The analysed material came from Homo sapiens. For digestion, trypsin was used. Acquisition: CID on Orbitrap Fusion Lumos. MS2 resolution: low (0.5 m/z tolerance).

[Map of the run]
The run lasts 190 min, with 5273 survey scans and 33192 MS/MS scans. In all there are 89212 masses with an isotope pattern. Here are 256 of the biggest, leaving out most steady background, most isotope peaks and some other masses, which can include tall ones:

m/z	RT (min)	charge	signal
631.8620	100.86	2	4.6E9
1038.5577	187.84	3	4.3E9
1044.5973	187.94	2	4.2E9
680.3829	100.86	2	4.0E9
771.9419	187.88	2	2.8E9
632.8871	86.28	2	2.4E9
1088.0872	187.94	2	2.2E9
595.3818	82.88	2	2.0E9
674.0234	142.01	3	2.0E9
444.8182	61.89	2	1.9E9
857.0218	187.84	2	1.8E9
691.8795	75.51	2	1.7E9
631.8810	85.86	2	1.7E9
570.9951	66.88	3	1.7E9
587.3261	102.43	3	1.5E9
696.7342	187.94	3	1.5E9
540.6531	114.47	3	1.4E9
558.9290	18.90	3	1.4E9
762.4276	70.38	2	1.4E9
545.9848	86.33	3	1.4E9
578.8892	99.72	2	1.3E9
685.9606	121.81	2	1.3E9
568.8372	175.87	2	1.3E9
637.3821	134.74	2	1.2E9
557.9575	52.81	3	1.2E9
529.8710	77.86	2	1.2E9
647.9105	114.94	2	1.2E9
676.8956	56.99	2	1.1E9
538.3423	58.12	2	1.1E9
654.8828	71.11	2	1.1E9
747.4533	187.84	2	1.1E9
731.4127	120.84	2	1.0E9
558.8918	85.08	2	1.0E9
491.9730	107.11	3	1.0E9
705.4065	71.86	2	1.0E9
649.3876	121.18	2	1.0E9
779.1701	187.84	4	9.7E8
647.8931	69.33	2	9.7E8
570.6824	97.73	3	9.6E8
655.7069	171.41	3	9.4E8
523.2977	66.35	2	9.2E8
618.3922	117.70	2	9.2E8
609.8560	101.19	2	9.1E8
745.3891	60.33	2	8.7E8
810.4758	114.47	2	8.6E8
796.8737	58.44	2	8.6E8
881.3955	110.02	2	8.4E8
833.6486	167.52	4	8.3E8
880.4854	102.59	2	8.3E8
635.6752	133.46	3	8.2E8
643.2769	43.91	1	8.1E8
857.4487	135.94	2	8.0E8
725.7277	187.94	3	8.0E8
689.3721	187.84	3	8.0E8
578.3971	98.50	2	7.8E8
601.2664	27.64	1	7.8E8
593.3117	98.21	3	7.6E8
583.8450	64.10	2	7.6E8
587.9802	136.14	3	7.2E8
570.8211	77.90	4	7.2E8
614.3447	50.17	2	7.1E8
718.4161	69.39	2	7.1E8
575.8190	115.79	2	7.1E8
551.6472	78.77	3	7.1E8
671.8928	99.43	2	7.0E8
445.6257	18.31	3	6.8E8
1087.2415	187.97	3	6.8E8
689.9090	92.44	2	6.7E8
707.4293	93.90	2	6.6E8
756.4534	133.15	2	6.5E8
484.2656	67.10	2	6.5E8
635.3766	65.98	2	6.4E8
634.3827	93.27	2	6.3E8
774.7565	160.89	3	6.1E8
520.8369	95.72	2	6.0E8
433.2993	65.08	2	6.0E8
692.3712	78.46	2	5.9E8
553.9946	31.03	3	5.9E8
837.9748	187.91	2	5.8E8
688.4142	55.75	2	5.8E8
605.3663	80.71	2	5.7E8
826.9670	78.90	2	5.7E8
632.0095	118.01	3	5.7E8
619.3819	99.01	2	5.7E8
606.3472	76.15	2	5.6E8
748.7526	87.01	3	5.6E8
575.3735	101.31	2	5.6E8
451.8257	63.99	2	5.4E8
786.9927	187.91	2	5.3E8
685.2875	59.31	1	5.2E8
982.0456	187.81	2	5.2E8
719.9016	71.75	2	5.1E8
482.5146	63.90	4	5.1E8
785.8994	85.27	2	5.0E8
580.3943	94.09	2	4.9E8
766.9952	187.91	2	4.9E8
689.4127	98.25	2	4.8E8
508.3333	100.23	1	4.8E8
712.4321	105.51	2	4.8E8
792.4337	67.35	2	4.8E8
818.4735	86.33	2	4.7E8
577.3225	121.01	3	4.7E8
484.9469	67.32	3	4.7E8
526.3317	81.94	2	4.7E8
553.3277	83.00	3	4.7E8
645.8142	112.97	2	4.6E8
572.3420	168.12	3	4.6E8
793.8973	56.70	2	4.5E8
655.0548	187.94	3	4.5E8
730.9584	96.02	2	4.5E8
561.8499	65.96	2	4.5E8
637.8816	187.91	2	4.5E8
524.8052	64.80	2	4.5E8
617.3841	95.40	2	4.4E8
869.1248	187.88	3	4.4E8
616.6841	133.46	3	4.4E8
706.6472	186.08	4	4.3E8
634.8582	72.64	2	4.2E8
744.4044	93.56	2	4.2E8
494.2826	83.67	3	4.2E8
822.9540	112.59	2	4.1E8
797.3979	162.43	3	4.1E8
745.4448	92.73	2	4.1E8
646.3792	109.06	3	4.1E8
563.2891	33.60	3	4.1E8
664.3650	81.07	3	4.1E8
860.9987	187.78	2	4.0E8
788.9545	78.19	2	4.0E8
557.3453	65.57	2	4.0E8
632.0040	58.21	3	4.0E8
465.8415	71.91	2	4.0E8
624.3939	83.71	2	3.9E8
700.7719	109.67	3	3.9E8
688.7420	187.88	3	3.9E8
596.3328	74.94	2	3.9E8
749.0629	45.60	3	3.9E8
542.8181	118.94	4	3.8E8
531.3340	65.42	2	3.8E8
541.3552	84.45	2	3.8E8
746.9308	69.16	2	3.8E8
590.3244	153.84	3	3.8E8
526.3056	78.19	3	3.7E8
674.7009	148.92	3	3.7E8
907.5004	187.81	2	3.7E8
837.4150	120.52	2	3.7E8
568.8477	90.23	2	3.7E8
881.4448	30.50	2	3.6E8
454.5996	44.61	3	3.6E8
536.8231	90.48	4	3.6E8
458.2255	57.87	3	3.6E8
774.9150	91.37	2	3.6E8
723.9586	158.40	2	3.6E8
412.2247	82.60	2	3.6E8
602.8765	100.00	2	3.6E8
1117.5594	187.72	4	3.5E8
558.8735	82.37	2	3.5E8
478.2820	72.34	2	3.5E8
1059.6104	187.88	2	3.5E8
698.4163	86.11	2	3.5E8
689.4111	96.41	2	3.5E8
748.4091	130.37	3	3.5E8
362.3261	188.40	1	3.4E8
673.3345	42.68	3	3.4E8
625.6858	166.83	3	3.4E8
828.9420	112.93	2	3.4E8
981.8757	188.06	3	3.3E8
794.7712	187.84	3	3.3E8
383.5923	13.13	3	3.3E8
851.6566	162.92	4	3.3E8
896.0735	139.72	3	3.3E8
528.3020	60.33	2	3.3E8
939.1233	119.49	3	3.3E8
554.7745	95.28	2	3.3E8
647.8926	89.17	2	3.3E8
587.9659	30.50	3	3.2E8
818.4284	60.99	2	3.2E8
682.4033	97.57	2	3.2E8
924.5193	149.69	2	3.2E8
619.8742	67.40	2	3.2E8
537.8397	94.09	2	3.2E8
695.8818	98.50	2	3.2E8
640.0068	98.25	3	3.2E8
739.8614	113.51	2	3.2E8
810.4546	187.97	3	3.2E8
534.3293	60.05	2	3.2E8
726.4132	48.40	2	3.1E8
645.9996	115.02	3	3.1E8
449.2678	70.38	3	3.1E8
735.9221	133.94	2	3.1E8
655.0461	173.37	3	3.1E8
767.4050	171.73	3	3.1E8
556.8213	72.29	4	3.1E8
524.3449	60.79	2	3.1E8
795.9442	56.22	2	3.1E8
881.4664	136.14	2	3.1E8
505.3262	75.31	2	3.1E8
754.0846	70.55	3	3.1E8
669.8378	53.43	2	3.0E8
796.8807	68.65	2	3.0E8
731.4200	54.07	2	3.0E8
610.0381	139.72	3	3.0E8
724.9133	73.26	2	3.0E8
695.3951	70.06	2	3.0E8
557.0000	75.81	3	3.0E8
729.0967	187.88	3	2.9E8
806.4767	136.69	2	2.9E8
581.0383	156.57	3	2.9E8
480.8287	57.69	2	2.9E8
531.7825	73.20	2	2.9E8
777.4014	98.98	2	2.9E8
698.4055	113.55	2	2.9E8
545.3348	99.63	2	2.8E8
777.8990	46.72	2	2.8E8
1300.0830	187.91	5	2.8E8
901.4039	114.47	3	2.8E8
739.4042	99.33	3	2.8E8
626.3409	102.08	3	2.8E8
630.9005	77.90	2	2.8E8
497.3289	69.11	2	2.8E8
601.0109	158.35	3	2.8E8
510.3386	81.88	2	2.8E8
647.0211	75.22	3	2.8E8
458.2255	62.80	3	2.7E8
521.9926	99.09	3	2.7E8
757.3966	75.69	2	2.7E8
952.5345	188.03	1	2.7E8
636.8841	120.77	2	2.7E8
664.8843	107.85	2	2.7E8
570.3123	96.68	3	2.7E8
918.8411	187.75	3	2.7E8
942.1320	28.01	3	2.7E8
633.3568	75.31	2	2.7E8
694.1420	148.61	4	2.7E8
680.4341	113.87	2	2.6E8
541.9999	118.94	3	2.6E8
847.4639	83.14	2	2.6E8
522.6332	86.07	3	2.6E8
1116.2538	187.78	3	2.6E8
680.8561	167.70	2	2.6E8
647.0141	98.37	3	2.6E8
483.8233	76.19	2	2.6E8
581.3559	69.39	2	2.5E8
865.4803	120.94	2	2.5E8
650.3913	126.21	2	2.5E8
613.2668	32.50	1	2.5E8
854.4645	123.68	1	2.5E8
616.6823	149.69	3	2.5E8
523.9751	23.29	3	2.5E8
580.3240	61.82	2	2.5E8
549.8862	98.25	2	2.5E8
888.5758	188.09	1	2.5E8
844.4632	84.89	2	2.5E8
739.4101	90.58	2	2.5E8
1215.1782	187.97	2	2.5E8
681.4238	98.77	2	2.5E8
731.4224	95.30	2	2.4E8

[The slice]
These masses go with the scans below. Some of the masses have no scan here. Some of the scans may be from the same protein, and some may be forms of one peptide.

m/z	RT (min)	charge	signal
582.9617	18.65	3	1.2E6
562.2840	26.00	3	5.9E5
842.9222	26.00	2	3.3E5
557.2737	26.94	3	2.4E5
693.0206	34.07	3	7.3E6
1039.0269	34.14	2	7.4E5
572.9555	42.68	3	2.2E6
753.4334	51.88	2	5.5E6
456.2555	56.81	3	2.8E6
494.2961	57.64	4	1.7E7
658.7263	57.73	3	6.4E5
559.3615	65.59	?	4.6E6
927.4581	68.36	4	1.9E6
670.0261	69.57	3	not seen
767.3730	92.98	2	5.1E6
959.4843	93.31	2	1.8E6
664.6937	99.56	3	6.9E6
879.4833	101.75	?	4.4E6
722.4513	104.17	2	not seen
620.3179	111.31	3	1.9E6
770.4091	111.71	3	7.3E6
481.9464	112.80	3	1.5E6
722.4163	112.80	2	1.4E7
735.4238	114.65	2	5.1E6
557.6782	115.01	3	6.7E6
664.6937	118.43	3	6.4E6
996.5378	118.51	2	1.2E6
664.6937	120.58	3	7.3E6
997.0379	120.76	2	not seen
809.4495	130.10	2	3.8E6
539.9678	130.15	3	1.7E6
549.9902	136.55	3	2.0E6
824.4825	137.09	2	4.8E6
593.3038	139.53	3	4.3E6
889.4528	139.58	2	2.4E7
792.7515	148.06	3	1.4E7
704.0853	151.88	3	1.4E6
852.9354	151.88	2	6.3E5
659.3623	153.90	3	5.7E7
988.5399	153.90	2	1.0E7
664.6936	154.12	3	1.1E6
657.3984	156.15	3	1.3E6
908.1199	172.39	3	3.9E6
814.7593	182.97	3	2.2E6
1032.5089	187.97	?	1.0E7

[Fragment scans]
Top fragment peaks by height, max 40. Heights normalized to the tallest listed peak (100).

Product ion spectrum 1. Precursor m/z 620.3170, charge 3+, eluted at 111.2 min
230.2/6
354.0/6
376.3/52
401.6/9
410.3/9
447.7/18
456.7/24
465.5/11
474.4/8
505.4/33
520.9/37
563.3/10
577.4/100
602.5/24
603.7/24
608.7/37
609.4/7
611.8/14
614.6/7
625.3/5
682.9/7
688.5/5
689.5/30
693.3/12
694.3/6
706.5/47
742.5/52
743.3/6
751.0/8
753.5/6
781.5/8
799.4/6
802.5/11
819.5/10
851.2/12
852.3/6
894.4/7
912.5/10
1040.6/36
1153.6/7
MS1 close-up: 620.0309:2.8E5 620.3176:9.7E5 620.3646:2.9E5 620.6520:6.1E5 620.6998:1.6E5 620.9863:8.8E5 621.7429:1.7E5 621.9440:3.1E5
Top hit: unidentified

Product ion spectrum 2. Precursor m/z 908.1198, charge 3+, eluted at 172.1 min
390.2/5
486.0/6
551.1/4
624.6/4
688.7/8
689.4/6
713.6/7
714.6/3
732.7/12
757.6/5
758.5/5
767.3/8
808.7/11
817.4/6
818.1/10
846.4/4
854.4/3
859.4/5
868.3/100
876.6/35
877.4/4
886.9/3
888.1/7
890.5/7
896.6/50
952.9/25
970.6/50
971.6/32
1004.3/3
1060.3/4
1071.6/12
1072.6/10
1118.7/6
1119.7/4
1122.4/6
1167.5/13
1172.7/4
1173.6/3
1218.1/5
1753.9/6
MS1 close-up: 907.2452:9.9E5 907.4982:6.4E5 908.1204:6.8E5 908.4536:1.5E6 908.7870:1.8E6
Top hit: [TMT6plex]-IEESPFSVEESSTTPC[Carbamidomethyl]PLLTGGR
P(correct): 0.90
Explained peaks:
  390.2 y4
  713.6 y7
  970.6 y9
  486.0 y9^2
  1071.6 y10
  1172.7 y11
  1118.7 b8
  732.7 b11^2
  876.6 b14^2
  1167.5 b19^2
  767.3 b12-18^2
  817.4 b13-18^2
  868.3 b14-18^2
  757.6 a5
  714.6 y7 isotope
  971.6 y9 isotope
  1072.6 y10 isotope
  1119.7 b8 isotope
  1173.6 y11 isotope

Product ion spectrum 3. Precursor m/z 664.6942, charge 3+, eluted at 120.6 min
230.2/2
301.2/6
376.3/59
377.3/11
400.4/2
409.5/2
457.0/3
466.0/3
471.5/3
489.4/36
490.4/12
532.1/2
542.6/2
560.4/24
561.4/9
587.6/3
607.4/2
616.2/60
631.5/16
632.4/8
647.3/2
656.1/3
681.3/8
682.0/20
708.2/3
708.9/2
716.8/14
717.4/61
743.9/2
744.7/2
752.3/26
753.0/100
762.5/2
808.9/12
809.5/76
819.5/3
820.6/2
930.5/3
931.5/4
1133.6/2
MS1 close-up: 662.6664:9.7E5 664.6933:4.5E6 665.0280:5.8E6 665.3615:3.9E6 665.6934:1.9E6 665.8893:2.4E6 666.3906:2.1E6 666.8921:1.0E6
Top hit: [TMT6plex]-APGM[Oxidation]NTIDQGMAALK[TMT6plex]
P(correct): 0.98
Explained peaks:
  376.3 y1
  489.4 y2
  560.4 y3
  631.5 y4
  762.5 y5
  819.5 y6
  532.1 y8^2
  301.2 b1
  930.5 b7
  587.6 b9^2
  616.2 b10^2
  681.3 b11^2
  716.8 b12^2
  752.3 b13^2
  808.9 b14^2
  471.5 y2-18
  457.0 b7-18^2
  377.3 y1 isotope
  490.4 y2 isotope
  561.4 y3 isotope
  632.4 y4 isotope
  820.6 y6 isotope

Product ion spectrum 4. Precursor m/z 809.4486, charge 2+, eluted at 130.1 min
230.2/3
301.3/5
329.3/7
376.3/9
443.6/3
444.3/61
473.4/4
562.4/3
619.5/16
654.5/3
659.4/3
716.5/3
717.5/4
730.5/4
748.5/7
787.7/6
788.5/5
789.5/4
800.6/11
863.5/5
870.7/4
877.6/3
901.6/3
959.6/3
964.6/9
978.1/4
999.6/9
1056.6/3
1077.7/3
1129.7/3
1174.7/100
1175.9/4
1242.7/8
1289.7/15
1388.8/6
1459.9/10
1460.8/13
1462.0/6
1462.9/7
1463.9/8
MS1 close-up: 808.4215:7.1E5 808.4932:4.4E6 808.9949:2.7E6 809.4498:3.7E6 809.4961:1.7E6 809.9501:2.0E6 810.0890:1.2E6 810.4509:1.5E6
Top hit: [TMT6plex]-VDPLSEEGWK[TMT6plex]
P(correct): 0.99
Explained peaks:
  376.3 y1
  562.4 y2
  619.5 y3
  748.5 y4
  877.6 y5
  964.6 y6
  1077.7 y7
  1174.7 y8
  1289.7 y9
  329.3 b1
  444.3 b2
  654.5 b4
  870.7 b6
  999.6 b7
  1056.6 b8
  1242.7 b9
  730.5 y4-18
  301.3 a1
  800.6 parent-18^2
  1175.9 y8 isotope

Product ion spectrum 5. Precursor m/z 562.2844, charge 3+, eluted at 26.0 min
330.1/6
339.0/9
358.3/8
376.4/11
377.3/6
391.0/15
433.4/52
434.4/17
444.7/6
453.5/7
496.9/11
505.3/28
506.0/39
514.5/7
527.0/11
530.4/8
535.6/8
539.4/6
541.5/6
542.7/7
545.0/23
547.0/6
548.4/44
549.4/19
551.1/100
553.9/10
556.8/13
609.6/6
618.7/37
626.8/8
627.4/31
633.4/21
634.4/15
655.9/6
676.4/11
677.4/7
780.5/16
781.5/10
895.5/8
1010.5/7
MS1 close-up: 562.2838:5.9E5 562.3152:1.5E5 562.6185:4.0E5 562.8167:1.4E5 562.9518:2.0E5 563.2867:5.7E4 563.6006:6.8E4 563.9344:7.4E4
Top hit: [TMT6plex]-QFQM[Oxidation]NDQDGK[TMT6plex]
P(correct): 0.99
Explained peaks:
  376.4 y1
  433.4 y2
  548.4 y3
  676.4 y4
  339.0 y4^2
  453.5 y6^2
  527.0 y7^2
  633.4 b3
  780.5 b4
  391.0 b4^2
  626.8 b8^2
  530.4 y3-18
  505.3 b2 or b6^2
  434.4 y2 isotope
  549.4 y3 isotope
  781.5 b4 isotope

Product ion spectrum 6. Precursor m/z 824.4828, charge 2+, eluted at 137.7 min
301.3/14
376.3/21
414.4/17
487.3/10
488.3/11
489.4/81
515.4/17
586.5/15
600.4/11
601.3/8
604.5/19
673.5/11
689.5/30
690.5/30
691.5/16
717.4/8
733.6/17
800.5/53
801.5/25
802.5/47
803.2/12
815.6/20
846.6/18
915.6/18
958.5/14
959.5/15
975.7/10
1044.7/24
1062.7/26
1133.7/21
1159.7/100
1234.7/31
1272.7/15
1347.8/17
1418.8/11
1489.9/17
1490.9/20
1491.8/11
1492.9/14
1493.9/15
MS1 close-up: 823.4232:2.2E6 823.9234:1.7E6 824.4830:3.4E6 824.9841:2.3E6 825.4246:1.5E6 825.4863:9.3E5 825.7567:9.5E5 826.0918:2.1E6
Top hit: [TMT6plex]-ALTASEIEDLK[TMT6plex]
P(correct): 0.99
Explained peaks:
  376.3 y1
  489.4 y2
  604.5 y3
  733.6 y4
  846.6 y5
  975.7 y6
  488.3 y6^2
  1062.7 y7
  1133.7 y8
  1234.7 y9
  1347.8 y10
  301.3 b1
  414.4 b2
  515.4 b3
  586.5 b4
  673.5 b5
  802.5 b6
  915.6 b7
  1044.7 b8
  1159.7 b9
  1272.7 b10
  958.5 y6-17
  487.3 a3
  815.6 parent-18^2

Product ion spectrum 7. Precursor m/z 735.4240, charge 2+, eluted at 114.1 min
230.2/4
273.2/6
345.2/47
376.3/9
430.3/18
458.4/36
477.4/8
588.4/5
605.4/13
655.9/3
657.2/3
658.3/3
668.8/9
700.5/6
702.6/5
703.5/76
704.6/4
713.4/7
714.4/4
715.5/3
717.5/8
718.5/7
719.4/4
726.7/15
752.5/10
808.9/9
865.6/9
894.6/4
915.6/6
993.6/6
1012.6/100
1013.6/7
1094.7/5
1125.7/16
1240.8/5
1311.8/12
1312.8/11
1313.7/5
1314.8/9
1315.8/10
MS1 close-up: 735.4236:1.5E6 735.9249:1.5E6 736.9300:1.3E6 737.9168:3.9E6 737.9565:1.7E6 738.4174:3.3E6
Top hit: [TMT6plex]-DIPYFQTK[TMT6plex]
P(correct): 0.99
Explained peaks:
  376.3 y1
  477.4 y2
  605.4 y3
  752.5 y4
  915.6 y5
  1012.6 y6
  1125.7 y7
  345.2 b1
  458.4 b2
  718.5 b4
  865.6 b5
  993.6 b6
  1094.7 b7
  588.4 y3-17
  700.5 b4-18
  430.3 a2
  726.7 parent-18^2
  719.4 b4 isotope
  1013.6 y6 isotope

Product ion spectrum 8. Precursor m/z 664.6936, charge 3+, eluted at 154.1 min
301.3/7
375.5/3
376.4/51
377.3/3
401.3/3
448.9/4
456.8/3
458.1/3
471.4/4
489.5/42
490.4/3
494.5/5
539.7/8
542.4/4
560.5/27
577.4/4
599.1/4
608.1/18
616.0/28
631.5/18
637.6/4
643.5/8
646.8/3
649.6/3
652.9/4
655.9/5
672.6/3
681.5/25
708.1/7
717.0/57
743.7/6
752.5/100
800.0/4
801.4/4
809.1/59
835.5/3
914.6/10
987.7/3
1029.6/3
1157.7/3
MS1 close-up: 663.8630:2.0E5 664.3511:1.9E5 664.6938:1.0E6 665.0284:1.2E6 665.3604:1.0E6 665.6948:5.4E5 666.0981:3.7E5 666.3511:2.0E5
Same precursor as scan 3, but 34 min later. A modification may sit on another residue here, which would move the fragments between the two sites. The peaks in common include scan 3's b11^2, b12^2, b13^2, b14^2, y1, y2, y3 and y4.
Top hit: [TMT6plex]-APGMNTIDQGM[Oxidation]AALK[TMT6plex]
P(correct): 0.99
Explained peaks:
  376.4 y1
  489.5 y2
  560.5 y3
  631.5 y4
  835.5 y6
  539.7 y8^2
  301.3 b1
  801.4 b6
  914.6 b7
  1029.6 b8
  1157.7 b9
  608.1 b10^2
  681.5 b11^2
  717.0 b12^2
  752.5 b13^2
  809.1 b14^2
  471.4 y2-18
  542.4 y3-18
  448.9 b7-18^2
  800.0 b14-18^2
  377.3 y1 isotope
  490.4 y2 isotope

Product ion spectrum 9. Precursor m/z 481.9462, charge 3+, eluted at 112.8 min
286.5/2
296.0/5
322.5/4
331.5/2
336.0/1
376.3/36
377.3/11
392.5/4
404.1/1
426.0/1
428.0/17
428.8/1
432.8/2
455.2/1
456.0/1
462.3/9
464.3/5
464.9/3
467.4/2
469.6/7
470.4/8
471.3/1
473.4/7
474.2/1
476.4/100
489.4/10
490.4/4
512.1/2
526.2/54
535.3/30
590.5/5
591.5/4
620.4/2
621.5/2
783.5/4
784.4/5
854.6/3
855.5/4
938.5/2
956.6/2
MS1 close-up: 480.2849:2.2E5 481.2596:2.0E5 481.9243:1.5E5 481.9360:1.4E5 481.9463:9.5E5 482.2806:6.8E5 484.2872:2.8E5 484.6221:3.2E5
Top hit: [TMT6plex]-DAFGYATLK[TMT6plex]
P(correct): 0.95
Explained peaks:
  376.3 y1
  489.4 y2
  590.5 y3
  296.0 y3^2
  331.5 y4^2
  620.4 b4
  783.5 b5
  392.5 b5^2
  854.6 b6
  428.0 b6^2
  526.2 b8-18^2
  535.3 a3 or b8^2
  476.4 parent-18^3
  377.3 y1 isotope

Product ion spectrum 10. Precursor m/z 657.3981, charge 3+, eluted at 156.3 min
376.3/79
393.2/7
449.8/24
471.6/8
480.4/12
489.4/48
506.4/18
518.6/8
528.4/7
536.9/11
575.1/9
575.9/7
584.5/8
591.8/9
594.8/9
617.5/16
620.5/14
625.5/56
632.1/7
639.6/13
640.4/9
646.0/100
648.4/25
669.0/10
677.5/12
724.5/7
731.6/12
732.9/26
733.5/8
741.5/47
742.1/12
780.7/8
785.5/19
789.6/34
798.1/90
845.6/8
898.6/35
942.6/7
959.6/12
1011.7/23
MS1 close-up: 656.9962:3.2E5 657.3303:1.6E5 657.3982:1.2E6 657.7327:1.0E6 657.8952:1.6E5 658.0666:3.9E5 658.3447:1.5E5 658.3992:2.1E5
Top hit: [TMT6plex]-NLNTLLLNNNQIK[TMT6plex]
P(correct): 0.99
Explained peaks:
  376.3 y1
  489.4 y2
  617.5 y3
  731.6 y4
  845.6 y5
  959.6 y6
  480.4 y6^2
  536.9 y7^2
  785.5 b5
  393.2 b5^2
  898.6 b6
  449.8 b6^2
  1011.7 b7
  506.4 b7^2
  620.5 b9^2
  677.5 b10^2
  741.5 b11^2
  798.1 b12^2
  942.6 y6-17

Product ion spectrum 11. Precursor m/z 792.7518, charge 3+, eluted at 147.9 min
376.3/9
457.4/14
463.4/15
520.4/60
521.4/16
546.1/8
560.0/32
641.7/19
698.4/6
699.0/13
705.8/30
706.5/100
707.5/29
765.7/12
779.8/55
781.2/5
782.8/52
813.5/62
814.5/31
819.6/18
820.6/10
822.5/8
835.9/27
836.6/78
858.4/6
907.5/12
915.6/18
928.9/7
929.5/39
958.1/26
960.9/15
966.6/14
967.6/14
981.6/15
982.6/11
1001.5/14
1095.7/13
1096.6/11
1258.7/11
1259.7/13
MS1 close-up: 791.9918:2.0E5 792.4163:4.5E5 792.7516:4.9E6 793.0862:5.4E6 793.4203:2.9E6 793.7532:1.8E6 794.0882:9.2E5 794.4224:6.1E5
Top hit: [TMT6plex]-QVPGSDPAHYEFLWGSK[TMT6plex]
P(correct): 0.99
Explained peaks:
  376.3 y1
  463.4 y2
  520.4 y3
  706.5 y4
  819.6 y5
  966.6 y6
  1095.7 y7
  1258.7 y8
  782.8 y11^2
  960.9 y15^2
  457.4 b2
  813.5 b6
  981.6 b8
  560.0 b9^2
  641.7 b10^2
  705.8 b11^2
  779.8 b12^2
  835.9 b13^2
  928.9 b14^2
  521.4 y3 isotope
  707.5 y4 isotope
  814.5 b6 isotope
  820.6 y5 isotope
  982.6 b8 isotope
  1096.6 y7 isotope

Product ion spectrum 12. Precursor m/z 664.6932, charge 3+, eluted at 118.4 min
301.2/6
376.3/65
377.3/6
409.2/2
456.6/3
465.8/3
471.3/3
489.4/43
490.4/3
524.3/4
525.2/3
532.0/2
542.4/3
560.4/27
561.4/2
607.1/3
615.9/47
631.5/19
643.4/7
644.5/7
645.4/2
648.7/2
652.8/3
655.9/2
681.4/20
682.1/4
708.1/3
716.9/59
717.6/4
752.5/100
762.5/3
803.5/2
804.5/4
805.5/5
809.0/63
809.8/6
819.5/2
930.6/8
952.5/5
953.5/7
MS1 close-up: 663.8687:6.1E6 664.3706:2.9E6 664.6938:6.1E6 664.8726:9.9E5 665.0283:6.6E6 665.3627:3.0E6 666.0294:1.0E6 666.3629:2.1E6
The same precursor as scan 8, but 36 min earlier. A modification may sit on another residue here, which would move the fragments between the two sites. Recurring here: scan 8's b11^2, b12^2, b13^2, b14^2, y1, y2, y3 and y4.
Top hit: [TMT6plex]-APGM[Oxidation]NTIDQGMAALK[TMT6plex]
P(correct): 0.99
Explained peaks:
  376.3 y1
  489.4 y2
  560.4 y3
  631.5 y4
  762.5 y5
  819.5 y6
  532.0 y8^2
  301.2 b1
  615.9 b10^2
  681.4 b11^2
  716.9 b12^2
  752.5 b13^2
  809.0 b14^2
  542.4 y3-18
  377.3 y1 isotope
  490.4 y2 isotope
  561.4 y3 isotope

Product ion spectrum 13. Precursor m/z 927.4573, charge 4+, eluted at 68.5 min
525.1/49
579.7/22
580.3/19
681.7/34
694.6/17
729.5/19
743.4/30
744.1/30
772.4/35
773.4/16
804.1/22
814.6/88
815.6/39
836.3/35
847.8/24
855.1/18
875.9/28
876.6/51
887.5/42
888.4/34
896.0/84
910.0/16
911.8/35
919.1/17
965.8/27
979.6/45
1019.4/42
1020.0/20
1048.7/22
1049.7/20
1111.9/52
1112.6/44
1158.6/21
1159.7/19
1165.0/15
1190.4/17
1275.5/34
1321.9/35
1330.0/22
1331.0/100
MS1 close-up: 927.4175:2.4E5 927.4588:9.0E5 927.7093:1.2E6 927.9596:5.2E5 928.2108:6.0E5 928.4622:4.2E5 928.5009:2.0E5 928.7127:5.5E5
Top hit: [TMT6plex]-GSGFGHN[Deamidated]GVDGNGVGQSQAGSGSTPSEPHPVLEK[TMT6plex]
P(correct): 0.50
Other possibilities: [TMT6plex]-GSGFGHNGVDGN[Deamidated]GVGQSQAGSGSTPSEPHPVLEK[TMT6plex] - 0.15
Explained peaks, taking the likeliest candidate:
  814.6 y5
  1048.7 y7
  525.1 y7^2
  804.1 y13^2
  875.9 y15^2
  1019.4 y18^2
  1275.5 y24^2
  887.5 b7
  1158.6 b10
  579.7 b10^2
  743.4 b14^2
  836.3 b16^2
  1330.0 b27^2
  1111.9 y20^2 or y32^3
  815.6 y5 isotope

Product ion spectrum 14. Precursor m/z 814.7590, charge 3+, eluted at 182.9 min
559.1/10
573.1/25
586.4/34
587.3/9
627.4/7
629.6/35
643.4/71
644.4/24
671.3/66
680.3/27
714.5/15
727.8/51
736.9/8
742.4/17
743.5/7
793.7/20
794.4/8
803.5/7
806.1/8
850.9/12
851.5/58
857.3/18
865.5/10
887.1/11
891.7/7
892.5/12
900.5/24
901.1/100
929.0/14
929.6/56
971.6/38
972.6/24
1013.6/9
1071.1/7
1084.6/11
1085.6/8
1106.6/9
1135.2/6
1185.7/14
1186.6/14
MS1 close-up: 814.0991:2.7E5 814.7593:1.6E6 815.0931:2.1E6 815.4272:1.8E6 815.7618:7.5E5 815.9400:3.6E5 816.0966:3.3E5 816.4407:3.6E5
Top hit: [TMT6plex]-FHISPEGFLTINDVGPADAGR
P(correct): 0.99
Explained peaks:
  586.4 y6
  643.4 y7
  742.4 y8
  857.3 y9
  971.6 y10
  1084.6 y11
  1185.7 y12
  627.4 b3
  573.1 b8^2
  629.6 b9^2
  680.3 b10^2
  736.9 b11^2
  793.7 b12^2
  850.9 b13^2
  900.5 b14^2
  929.0 b15^2
  891.7 b14-18^2
  714.5 b4 or y14-18^2
  587.3 y6 isotope
  644.4 y7 isotope
  743.5 y8 isotope
  972.6 y10 isotope
  1085.6 y11 isotope

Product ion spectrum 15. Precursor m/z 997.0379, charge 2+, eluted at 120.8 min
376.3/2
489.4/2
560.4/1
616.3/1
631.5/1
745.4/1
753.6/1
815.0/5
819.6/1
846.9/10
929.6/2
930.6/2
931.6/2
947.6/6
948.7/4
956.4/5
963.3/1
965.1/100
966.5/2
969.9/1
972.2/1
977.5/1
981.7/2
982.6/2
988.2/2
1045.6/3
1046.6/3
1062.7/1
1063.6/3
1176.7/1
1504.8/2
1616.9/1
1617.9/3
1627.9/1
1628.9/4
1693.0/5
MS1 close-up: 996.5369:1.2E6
Compared with scan 3, this peptide measures about 1.00 Da heavier. Recurring here: scan 3's y1, y3, y4 and y6.
Top hit: [TMT6plex]-APGM[Oxidation]N[Deamidated]TIDQGMAALK[TMT6plex]
P(correct): 0.65
Other possibilities: [TMT6plex]-APGM[Oxidation]NTIDQGMAALK[TMT6plex] via the M+1 peak - 0.15; [TMT6plex]-APGM[Oxidation]NTIDQ[Deamidated]GMAALK[TMT6plex] - 0.10
Explained peaks, taking the likeliest candidate:
  376.3 y1
  560.4 y3
  631.5 y4
  819.6 y6
  947.6 y7
  1693.0 y14
  846.9 y14^2
  931.6 b7
  1046.6 b8
  1504.8 b13
  1617.9 b14
  1045.6 y8-17
  988.2 parent-18^2
  948.7 y7 isotope

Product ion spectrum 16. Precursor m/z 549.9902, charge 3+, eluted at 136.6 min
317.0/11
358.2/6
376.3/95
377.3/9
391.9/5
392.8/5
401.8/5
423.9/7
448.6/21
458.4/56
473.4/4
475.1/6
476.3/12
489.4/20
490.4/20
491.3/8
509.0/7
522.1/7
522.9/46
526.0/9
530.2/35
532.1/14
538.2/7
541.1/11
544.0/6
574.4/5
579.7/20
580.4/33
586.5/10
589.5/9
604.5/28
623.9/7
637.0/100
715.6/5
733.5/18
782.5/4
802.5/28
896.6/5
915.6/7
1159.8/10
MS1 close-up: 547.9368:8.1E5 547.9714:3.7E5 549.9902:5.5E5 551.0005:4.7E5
The same neutral mass as scan 6, in a different charge state. Shared peaks include that scan's b4, b6, b7, b9, y1, y2, y3 and y4.
Top hit: [TMT6plex]-ALTASEIEDLK[TMT6plex]
P(correct): 0.99
Explained peaks:
  376.3 y1
  489.4 y2
  604.5 y3
  733.5 y4
  423.9 y5^2
  532.1 y7^2
  586.5 b4
  802.5 b6
  401.8 b6^2
  915.6 b7
  458.4 b7^2
  522.9 b8^2
  1159.8 b9
  580.4 b9^2
  637.0 b10^2
  715.6 y4-18
  544.0 parent-18^3
  377.3 y1 isotope

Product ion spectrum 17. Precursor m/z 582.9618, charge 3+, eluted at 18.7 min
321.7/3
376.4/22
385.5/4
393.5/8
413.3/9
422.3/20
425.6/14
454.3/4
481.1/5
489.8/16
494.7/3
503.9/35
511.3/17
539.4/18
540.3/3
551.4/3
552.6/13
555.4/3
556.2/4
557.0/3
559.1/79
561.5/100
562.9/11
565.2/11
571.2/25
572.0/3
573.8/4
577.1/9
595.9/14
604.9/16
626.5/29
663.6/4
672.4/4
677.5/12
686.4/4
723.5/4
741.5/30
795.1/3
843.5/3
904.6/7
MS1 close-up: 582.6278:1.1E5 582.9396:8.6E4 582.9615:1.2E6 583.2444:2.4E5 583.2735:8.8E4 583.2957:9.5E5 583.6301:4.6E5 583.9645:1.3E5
Top hit: [TMT6plex]-SHTSSNYDSYK[TMT6plex]
P(correct): 0.99
Explained peaks:
  376.4 y1
  539.4 y2
  626.5 y3
  741.5 y4
  904.6 y5
  454.3 b2
  555.4 b3
  321.7 b4^2
  843.5 b6
  422.3 b6^2
  503.9 b7^2
  561.5 b8^2
  604.9 b9^2
  686.4 b10^2
  723.5 y4-18
  413.3 b6-18^2
  595.9 b9-18^2
  677.5 b10-18^2
  577.1 parent-18^3
  540.3 y2 isotope

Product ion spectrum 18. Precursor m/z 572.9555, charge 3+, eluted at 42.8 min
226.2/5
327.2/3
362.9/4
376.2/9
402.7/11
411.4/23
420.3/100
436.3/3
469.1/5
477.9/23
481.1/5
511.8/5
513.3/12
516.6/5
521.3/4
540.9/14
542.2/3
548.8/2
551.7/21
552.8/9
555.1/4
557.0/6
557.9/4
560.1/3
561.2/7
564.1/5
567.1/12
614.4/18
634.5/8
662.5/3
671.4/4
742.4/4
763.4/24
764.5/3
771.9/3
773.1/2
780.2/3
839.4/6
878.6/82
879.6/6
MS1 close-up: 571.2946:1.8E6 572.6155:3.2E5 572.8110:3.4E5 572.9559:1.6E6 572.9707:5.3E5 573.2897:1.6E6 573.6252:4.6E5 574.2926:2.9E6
Top hit: unassigned

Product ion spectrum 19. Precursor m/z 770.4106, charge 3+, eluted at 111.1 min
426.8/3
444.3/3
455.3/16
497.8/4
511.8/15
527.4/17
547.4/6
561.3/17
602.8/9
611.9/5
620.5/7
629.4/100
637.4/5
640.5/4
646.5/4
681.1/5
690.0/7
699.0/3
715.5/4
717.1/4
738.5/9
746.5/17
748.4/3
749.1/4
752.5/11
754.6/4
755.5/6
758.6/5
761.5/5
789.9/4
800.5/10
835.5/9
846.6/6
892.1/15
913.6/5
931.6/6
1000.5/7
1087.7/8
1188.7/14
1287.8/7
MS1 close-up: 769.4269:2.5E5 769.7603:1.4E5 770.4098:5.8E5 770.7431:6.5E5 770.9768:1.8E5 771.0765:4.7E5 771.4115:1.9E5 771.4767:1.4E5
Top hit: [TMT6plex]-VDSPSHGLVTSSLC[Carbamidomethyl]IPSPAR
P(correct): 0.99
Explained peaks:
  527.4 y5
  640.5 y6
  800.5 y7
  913.6 y8
  1000.5 y9
  1087.7 y10
  1188.7 y11
  1287.8 y12
  444.3 b2
  715.5 b5
  426.8 b6^2
  455.3 b7^2
  511.8 b8^2
  611.9 b10^2
  699.0 b12^2
  755.5 b13^2
  835.5 b14^2
  892.1 b15^2
  602.8 b10-18^2
  646.5 b11-18^2
  690.0 b12-18^2
  746.5 b13-18^2
  931.6 b16-18^2
  561.3 b9^2 or y16^3

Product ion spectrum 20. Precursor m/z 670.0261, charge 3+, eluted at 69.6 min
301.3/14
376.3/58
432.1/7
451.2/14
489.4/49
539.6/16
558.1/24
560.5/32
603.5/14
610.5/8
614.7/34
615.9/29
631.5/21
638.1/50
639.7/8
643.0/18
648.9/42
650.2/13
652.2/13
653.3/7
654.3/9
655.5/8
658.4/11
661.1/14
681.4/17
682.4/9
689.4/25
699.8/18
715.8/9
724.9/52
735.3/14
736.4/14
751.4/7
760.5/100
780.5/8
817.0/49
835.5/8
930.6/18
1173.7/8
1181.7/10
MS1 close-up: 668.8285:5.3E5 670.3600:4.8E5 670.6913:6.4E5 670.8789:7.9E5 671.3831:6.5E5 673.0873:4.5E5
Against scan 3, the neutral mass is about 16.00 Da heavier. Recurring here: scan 3's b1, b7, y1, y2, y3 and y4. Shifted by that mass, divided by the ion's charge: that scan's b11^2 to 689.4, b12^2 to 724.9, b14^2 to 817.0, y6 to 835.5.
Top hit: [TMT6plex]-APGM[Oxidation]NTIDQGM[Oxidation]AALK[TMT6plex]
P(correct): 0.99
Explained peaks:
  376.3 y1
  489.4 y2
  560.5 y3
  631.5 y4
  835.5 y6
  301.3 b1
  930.6 b7
  689.4 b11^2
  724.9 b12^2
  817.0 b14^2
  638.1 y10-18^2
  715.8 b12-18^2
  751.4 b13-18^2
  760.5 b13^2 or y5-18
  1173.7 b9 or y9-18

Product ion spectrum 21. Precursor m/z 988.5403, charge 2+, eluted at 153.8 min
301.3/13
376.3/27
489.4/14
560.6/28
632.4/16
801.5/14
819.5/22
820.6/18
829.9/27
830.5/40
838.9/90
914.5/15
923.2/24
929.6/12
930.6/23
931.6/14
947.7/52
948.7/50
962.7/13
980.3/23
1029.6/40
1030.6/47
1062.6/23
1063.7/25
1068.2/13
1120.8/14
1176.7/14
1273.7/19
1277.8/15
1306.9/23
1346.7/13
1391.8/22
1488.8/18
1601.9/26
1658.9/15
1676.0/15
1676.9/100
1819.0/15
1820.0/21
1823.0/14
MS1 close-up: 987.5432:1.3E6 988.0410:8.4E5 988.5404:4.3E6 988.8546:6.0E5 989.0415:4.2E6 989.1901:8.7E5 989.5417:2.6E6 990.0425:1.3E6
Relative to scan 12, the neutral mass is about 15.99 Da lighter. The peaks in common include that scan's b1, y1, y2, y3 and y6.
Top hit: [TMT6plex]-APGMNTIDQGMAALK[TMT6plex]
P(correct): 0.99
Explained peaks:
  376.3 y1
  489.4 y2
  560.6 y3
  819.5 y6
  947.7 y7
  1062.6 y8
  1676.0 y14
  838.9 y14^2
  301.3 b1
  801.5 b6
  914.5 b7
  1029.6 b8
  929.6 y7-18
  930.6 y7-17
  1658.9 y14-17
  931.6 y7-17 isotope

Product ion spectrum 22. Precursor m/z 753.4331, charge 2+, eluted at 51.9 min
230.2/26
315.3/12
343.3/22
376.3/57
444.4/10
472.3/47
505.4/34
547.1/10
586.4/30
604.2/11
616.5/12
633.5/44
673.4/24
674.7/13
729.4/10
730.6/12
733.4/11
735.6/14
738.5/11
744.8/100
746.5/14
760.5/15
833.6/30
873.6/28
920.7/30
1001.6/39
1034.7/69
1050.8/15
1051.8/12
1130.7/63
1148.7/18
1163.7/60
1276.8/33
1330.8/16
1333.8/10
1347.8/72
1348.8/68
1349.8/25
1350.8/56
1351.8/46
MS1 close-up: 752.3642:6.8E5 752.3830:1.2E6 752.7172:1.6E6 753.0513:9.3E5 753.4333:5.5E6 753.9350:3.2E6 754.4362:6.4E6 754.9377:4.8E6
Top hit: [TMT6plex]-LENSSLQEK[TMT6plex]
P(correct): 0.99
Explained peaks:
  376.3 y1
  505.4 y2
  633.5 y3
  746.5 y4
  833.6 y5
  920.7 y6
  1034.7 y7
  1163.7 y8
  343.3 b1
  472.3 b2
  586.4 b3
  673.4 b4
  760.5 b5
  873.6 b6
  1001.6 b7
  1130.7 b8
  616.5 y3-17
  729.4 y4-17
  315.3 a1
  444.4 a2
  744.8 parent-18^2

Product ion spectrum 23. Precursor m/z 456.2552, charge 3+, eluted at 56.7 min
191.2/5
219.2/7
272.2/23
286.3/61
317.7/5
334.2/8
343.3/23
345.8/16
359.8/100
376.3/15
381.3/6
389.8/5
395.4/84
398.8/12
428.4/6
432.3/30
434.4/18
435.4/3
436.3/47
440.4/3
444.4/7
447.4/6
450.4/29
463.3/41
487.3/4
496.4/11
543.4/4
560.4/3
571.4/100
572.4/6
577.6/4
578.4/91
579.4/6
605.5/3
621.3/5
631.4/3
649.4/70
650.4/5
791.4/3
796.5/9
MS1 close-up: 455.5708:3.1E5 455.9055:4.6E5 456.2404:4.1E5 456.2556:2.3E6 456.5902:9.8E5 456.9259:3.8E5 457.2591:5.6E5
Top hit: [TMT6plex]-GFHFADSK[TMT6plex]
P(correct): 0.99
Explained peaks:
  376.3 y1
  463.3 y2
  578.4 y3
  649.4 y4
  796.5 y5
  398.8 y5^2
  434.4 b2
  571.4 b3
  286.3 b3^2
  359.8 b4^2
  395.4 b5^2
  496.4 b7^2
  560.4 y3-18
  631.4 y4-18
  389.8 y5-18^2
  487.3 b7-18^2
  543.4 a3
  450.4 parent-18^3
  435.4 b2 isotope
  572.4 b3 isotope
  579.4 y3 isotope
  650.4 y4 isotope

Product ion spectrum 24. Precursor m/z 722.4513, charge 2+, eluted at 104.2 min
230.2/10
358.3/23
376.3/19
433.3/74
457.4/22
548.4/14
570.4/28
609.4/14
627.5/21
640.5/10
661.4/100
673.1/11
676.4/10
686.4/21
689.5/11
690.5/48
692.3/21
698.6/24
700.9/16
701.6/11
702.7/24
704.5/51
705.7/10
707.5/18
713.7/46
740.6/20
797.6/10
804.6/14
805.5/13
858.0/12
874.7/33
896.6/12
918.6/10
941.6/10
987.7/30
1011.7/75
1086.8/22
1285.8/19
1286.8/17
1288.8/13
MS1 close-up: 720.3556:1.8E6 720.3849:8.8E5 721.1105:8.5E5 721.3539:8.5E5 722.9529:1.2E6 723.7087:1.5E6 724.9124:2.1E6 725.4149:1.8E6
Top hit: [TMT6plex]-QVLGLGVN[Deamidated]GK[TMT6plex]
P(correct): 0.99
Explained peaks:
  376.3 y1
  433.3 y2
  548.4 y3
  704.5 y5
  874.7 y7
  987.7 y8
  1086.8 y9
  358.3 b1
  457.4 b2
  570.4 b3
  627.5 b4
  740.6 b5
  797.6 b6
  896.6 b7
  1011.7 b8
  686.4 y5-18
  609.4 b4-18
  713.7 parent-18^2
  705.7 y5 isotope

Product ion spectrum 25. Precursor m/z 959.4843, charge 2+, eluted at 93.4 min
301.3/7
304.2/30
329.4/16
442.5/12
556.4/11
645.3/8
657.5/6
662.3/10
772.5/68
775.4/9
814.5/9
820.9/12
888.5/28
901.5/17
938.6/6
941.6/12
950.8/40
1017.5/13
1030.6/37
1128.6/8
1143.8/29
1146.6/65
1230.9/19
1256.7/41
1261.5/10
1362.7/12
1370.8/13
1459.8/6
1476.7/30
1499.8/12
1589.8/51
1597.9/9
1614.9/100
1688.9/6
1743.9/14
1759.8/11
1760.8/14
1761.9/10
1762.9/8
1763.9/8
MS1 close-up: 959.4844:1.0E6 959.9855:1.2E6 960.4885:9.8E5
Top hit: [TMT6plex]-VLNTDEELINEDER
P(correct): 0.99
Explained peaks:
  304.2 y2
  662.3 y5
  775.4 y6
  888.5 y7
  1017.5 y8
  1146.6 y9
  1261.5 y10
  1362.7 y11
  1476.7 y12
  1589.8 y13
  329.4 b1
  442.5 b2
  556.4 b3
  657.5 b4
  772.5 b5
  901.5 b6
  1030.6 b7
  1143.8 b8
  1256.7 b9
  1370.8 b10
  1499.8 b11
  1614.9 b12
  1743.9 b13
  645.3 y5-17
  1128.6 y9-18
  1459.8 y12-17
  1597.9 b12-17
  301.3 a1
  950.8 parent-18^2

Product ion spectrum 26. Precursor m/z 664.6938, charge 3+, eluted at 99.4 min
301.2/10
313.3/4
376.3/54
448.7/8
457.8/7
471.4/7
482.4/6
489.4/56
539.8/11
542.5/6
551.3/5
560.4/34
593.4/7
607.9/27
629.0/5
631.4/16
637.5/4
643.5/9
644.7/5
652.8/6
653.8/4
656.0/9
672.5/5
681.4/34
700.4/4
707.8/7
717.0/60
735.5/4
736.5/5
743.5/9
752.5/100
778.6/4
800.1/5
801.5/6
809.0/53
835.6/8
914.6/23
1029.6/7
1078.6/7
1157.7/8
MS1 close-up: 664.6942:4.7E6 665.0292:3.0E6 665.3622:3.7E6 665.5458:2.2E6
Same precursor as scan 8, but 55 min earlier. Recurring here: scan 8's b13^2, b14^2, y1, y2, y3, y4, y6 and y8^2.
Top hit: [TMT6plex]-APGMNTIDQGM[Oxidation]AALK[TMT6plex]
P(correct): 0.99
Explained peaks:
  376.3 y1
  489.4 y2
  560.4 y3
  631.4 y4
  778.6 y5
  835.6 y6
  482.4 y7^2
  1078.6 y8
  539.8 y8^2
  301.2 b1
  700.4 b5
  801.5 b6
  914.6 b7
  457.8 b7^2
  1029.6 b8
  1157.7 b9
  607.9 b10^2
  681.4 b11^2
  717.0 b12^2
  752.5 b13^2
  809.0 b14^2
  471.4 y2-18
  542.5 y3-18
  707.8 b12-18^2
  743.5 b13-18^2
  800.1 b14-18^2

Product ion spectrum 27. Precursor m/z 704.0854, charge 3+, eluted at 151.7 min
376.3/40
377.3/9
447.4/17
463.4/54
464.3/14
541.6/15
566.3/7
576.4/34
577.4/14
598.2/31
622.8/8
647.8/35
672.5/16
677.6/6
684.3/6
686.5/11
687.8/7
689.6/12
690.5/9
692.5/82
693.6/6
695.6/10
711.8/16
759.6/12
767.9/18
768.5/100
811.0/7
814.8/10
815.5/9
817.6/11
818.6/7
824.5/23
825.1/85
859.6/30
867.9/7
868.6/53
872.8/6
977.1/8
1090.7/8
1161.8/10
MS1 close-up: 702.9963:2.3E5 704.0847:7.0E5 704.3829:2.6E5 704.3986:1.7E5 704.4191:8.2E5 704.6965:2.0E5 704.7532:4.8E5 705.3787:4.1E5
Top hit: [TMT6plex]-HSQATAQQLVQLLSK[TMT6plex]
P(correct): 0.99
Explained peaks:
  376.3 y1
  463.4 y2
  576.4 y3
  689.6 y4
  817.6 y5
  872.8 y14^2
  541.6 b8^2
  598.2 b9^2
  647.8 b10^2
  711.8 b11^2
  767.9 b12^2
  824.5 b13^2
  867.9 b14^2
  672.5 y4-17
  815.5 b13-18^2
  377.3 y1 isotope
  464.3 y2 isotope
  577.4 y3 isotope
  818.6 y5 isotope

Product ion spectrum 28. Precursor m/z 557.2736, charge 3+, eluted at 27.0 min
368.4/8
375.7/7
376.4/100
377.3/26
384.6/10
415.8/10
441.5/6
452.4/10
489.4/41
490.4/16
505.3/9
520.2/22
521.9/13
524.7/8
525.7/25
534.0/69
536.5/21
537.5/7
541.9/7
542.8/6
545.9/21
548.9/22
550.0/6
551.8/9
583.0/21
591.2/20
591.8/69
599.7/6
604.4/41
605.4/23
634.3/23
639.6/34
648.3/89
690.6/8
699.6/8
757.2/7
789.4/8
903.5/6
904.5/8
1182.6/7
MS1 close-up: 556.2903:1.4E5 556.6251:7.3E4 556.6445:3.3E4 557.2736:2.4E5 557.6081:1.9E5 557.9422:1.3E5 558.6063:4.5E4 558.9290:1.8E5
Top hit: MRAEDGENYDIK[TMT6plex]
P(correct): 0.99
Explained peaks:
  376.4 y1
  489.4 y2
  604.4 y3
  384.6 y4^2
  441.5 y5^2
  1182.6 y8
  789.4 b7
  903.5 b8
  452.4 b8^2
  534.0 b9^2
  591.2 b10^2
  648.3 b11^2
  377.3 y1 isotope
  490.4 y2 isotope

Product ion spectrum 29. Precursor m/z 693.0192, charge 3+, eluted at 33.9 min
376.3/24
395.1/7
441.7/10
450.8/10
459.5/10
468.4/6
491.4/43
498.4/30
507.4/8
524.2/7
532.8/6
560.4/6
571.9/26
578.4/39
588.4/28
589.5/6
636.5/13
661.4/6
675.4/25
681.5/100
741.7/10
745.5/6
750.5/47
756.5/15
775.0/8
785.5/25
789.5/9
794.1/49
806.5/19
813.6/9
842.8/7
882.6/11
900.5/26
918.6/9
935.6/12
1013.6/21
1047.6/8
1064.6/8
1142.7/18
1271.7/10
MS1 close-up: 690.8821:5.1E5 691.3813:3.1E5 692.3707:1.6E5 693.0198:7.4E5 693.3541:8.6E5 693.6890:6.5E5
Top hit: [TMT6plex]-TQEPAGSLEENNSDK[TMT6plex]
P(correct): 0.99
Explained peaks:
  376.3 y1
  491.4 y2
  578.4 y3
  806.5 y5
  935.6 y6
  468.4 y6^2
  1064.6 y7
  532.8 y7^2
  661.4 y10^2
  745.5 y12^2
  588.4 b3
  756.5 b5
  813.6 b6
  900.5 b7
  450.8 b7^2
  1013.6 b8
  507.4 b8^2
  1142.7 b9
  571.9 b9^2
  1271.7 b10
  636.5 b10^2
  750.5 b12^2
  794.1 b13^2
  675.4 y4-17
  789.5 y5-17
  918.6 y6-17
  1047.6 y7-17
  882.6 b7-18
  441.7 b7-18^2
  498.4 b8-18^2
  741.7 b12-18^2
  459.5 b2 or y6-18^2

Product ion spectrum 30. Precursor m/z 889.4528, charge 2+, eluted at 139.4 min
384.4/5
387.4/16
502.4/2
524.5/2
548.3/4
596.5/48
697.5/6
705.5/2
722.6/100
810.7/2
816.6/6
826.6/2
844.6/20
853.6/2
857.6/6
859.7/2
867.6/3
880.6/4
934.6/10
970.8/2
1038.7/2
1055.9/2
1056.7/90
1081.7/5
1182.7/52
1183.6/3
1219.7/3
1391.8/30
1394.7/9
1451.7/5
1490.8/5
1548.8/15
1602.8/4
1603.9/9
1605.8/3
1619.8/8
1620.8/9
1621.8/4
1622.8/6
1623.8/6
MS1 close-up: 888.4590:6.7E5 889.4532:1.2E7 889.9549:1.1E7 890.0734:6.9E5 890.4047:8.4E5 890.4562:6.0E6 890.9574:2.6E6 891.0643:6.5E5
Top hit: [TMT6plex]-PGPDTFPDYGDVLR
P(correct): 0.99
Explained peaks:
  387.4 y3
  502.4 y4
  722.6 y6
  934.6 y8
  1081.7 y9
  1182.7 y10
  1394.7 y12
  1451.7 y13
  384.4 b2
  596.5 b4
  697.5 b5
  844.6 b6
  1056.7 b8
  1219.7 b9
  1391.8 b11
  1490.8 b12
  1603.9 b13
  705.5 y6-17
  826.6 b6-18
  1038.7 b8-18
  816.6 a6
  880.6 parent-18^2
  1183.6 y10 isotope

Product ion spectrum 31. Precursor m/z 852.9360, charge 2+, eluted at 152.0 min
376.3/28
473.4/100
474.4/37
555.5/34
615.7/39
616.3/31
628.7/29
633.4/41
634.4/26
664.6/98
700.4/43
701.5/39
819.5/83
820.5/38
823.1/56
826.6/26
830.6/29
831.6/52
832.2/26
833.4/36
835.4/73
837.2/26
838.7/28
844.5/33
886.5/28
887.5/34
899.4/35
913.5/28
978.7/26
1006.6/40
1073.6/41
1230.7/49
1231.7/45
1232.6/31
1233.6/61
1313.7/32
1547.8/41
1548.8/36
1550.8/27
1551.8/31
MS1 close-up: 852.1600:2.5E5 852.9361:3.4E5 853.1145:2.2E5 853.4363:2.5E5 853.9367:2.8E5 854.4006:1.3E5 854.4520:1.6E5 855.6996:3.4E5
Top hit: [TMT6plex]-YSGYWWC[Carbamidomethyl]PK[TMT6plex]
P(correct): 0.99
Explained peaks:
  376.3 y1
  473.4 y2
  633.4 y3
  819.5 y4
  700.4 b4
  886.5 b5
  474.4 y2 isotope
  820.5 y4 isotope

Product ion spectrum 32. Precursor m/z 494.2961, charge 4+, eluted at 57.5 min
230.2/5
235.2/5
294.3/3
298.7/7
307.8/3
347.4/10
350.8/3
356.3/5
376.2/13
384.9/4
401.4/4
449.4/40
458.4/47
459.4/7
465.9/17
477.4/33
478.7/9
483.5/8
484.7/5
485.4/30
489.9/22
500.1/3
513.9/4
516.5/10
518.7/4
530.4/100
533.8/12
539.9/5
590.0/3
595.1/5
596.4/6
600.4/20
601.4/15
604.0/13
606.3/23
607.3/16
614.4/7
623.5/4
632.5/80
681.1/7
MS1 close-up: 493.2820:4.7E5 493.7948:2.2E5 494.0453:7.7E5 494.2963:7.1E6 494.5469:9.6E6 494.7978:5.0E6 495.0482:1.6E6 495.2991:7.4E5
Top hit: [TMT6plex]-K[TMT6plex]LTEEFGPHTK[TMT6plex]
P(correct): 0.99
Explained peaks:
  376.2 y1
  477.4 y2
  614.4 y3
  384.9 y5^2
  458.4 y6^2
  465.9 b4^2
  530.4 b5^2
  604.0 b6^2
  632.5 b7^2
  681.1 b8^2
  533.8 b10^3
  596.4 y3-18
  449.4 y6-18^2
  489.9 parent-18^4

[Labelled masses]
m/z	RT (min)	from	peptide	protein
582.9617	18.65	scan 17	[TMT6plex]-SHTSSNYDSYK[TMT6plex]	CDK12
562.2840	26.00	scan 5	[TMT6plex]-QFQM[Oxidation]NDQDGK[TMT6plex]	PRRC2B
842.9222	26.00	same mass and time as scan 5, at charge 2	[TMT6plex]-QFQM[Oxidation]NDQDGK[TMT6plex]	PRRC2B
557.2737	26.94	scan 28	MRAEDGENYDIK[TMT6plex]	TBCA
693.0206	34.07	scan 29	[TMT6plex]-TQEPAGSLEENNSDK[TMT6plex]	CDK12
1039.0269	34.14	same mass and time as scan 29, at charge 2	[TMT6plex]-TQEPAGSLEENNSDK[TMT6plex]	CDK12
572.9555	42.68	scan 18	not assigned	-
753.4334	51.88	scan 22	[TMT6plex]-LENSSLQEK[TMT6plex]	HMMR
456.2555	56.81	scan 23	[TMT6plex]-GFHFADSK[TMT6plex]	PRRC2B
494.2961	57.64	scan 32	[TMT6plex]-K[TMT6plex]LTEEFGPHTK[TMT6plex]	NCKAP1L
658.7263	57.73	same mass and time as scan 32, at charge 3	[TMT6plex]-K[TMT6plex]LTEEFGPHTK[TMT6plex]	NCKAP1L
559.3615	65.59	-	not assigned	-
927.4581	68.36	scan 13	[TMT6plex]-GSGFGHN[Deamidated]GVDGNGVGQSQAGSGSTPSEPHPVLEK[TMT6plex] (uncertain)	YTHDF2, if the peptide is right
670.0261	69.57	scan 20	[TMT6plex]-APGM[Oxidation]NTIDQGM[Oxidation]AALK[TMT6plex]	YTHDF2
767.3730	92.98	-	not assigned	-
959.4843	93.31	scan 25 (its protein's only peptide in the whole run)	[TMT6plex]-VLNTDEELINEDER	ZC3H6 (rests on one peptide)
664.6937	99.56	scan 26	[TMT6plex]-APGMNTIDQGM[Oxidation]AALK[TMT6plex]	YTHDF2
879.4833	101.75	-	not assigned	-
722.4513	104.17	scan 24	[TMT6plex]-QVLGLGVN[Deamidated]GK[TMT6plex]	MAPKAPK3
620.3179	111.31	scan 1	not assigned	-
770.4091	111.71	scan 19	[TMT6plex]-VDSPSHGLVTSSLC[Carbamidomethyl]IPSPAR	DAXX
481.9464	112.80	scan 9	[TMT6plex]-DAFGYATLK[TMT6plex]	RICTOR
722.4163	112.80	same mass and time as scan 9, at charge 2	[TMT6plex]-DAFGYATLK[TMT6plex]	RICTOR
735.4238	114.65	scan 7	[TMT6plex]-DIPYFQTK[TMT6plex]	RICTOR
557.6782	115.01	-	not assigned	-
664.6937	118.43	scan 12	[TMT6plex]-APGM[Oxidation]NTIDQGMAALK[TMT6plex]	YTHDF2
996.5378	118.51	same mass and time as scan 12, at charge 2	[TMT6plex]-APGM[Oxidation]NTIDQGMAALK[TMT6plex]	YTHDF2
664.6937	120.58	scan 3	[TMT6plex]-APGM[Oxidation]NTIDQGMAALK[TMT6plex]	YTHDF2
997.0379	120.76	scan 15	[TMT6plex]-APGM[Oxidation]N[Deamidated]TIDQGMAALK[TMT6plex] (uncertain)	YTHDF2
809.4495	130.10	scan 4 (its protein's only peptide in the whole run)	[TMT6plex]-VDPLSEEGWK[TMT6plex]	HDAC7 (rests on one peptide)
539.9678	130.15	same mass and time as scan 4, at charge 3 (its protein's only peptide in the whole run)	[TMT6plex]-VDPLSEEGWK[TMT6plex]	HDAC7 (rests on one peptide)
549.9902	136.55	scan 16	[TMT6plex]-ALTASEIEDLK[TMT6plex]	HMMR
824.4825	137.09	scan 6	[TMT6plex]-ALTASEIEDLK[TMT6plex]	HMMR
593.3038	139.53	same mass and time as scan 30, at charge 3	[TMT6plex]-PGPDTFPDYGDVLR	DAXX
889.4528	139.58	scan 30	[TMT6plex]-PGPDTFPDYGDVLR	DAXX
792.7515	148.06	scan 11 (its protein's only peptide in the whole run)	[TMT6plex]-QVPGSDPAHYEFLWGSK[TMT6plex]	MAGEA9 (rests on one peptide)
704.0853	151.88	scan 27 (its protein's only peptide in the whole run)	[TMT6plex]-HSQATAQQLVQLLSK[TMT6plex]	SDCCAG8 (rests on one peptide)
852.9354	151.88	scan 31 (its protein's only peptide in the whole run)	[TMT6plex]-YSGYWWC[Carbamidomethyl]PK[TMT6plex]	DPP8 (rests on one peptide)
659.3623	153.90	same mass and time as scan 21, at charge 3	[TMT6plex]-APGMNTIDQGMAALK[TMT6plex]	YTHDF2
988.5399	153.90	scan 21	[TMT6plex]-APGMNTIDQGMAALK[TMT6plex]	YTHDF2
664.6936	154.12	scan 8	[TMT6plex]-APGMNTIDQGM[Oxidation]AALK[TMT6plex]	YTHDF2
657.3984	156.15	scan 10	[TMT6plex]-NLNTLLLNNNQIK[TMT6plex]	PXDN
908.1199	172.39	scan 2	[TMT6plex]-IEESPFSVEESSTTPC[Carbamidomethyl]PLLTGGR	SFSWAP
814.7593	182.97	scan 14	[TMT6plex]-FHISPEGFLTINDVGPADAGR	PXDN
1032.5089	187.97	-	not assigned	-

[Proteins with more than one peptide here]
- Scans 5 and 23: 2 peptides of Protein PRRC2B (PRRC2B, Q5JSZ5). These scans cover residues 318-327 and 2135-2142 of its 2229 residues.
- Scans 6, 16 and 22: 2 peptides of Hyaluronan mediated motility receptor (HMMR, O75330). These scans cover residues 464-483 of its 724 residues.
- Scans 7 and 9: 2 peptides of Rapamycin-insensitive companion of mTOR (RICTOR, Q6R327). These scans cover residues 1326-1334 and 1441-1448 of its 1708 residues.
- Scans 10 and 14: 2 peptides of Peroxidasin homolog (PXDN, Q92626). These scans cover residues 87-99 and 571-591 of its 1479 residues.
- Scans 17 and 29: 2 peptides of Cyclin-dependent kinase 12 (CDK12, Q9NYV4). These scans cover residues 253-263 and 1220-1234 of its 1490 residues.
- Scans 19 and 30: 2 peptides of Death domain-associated protein 6 (DAXX, Q9UER7). These scans cover residues 278-291 and 686-705 of its 740 residues.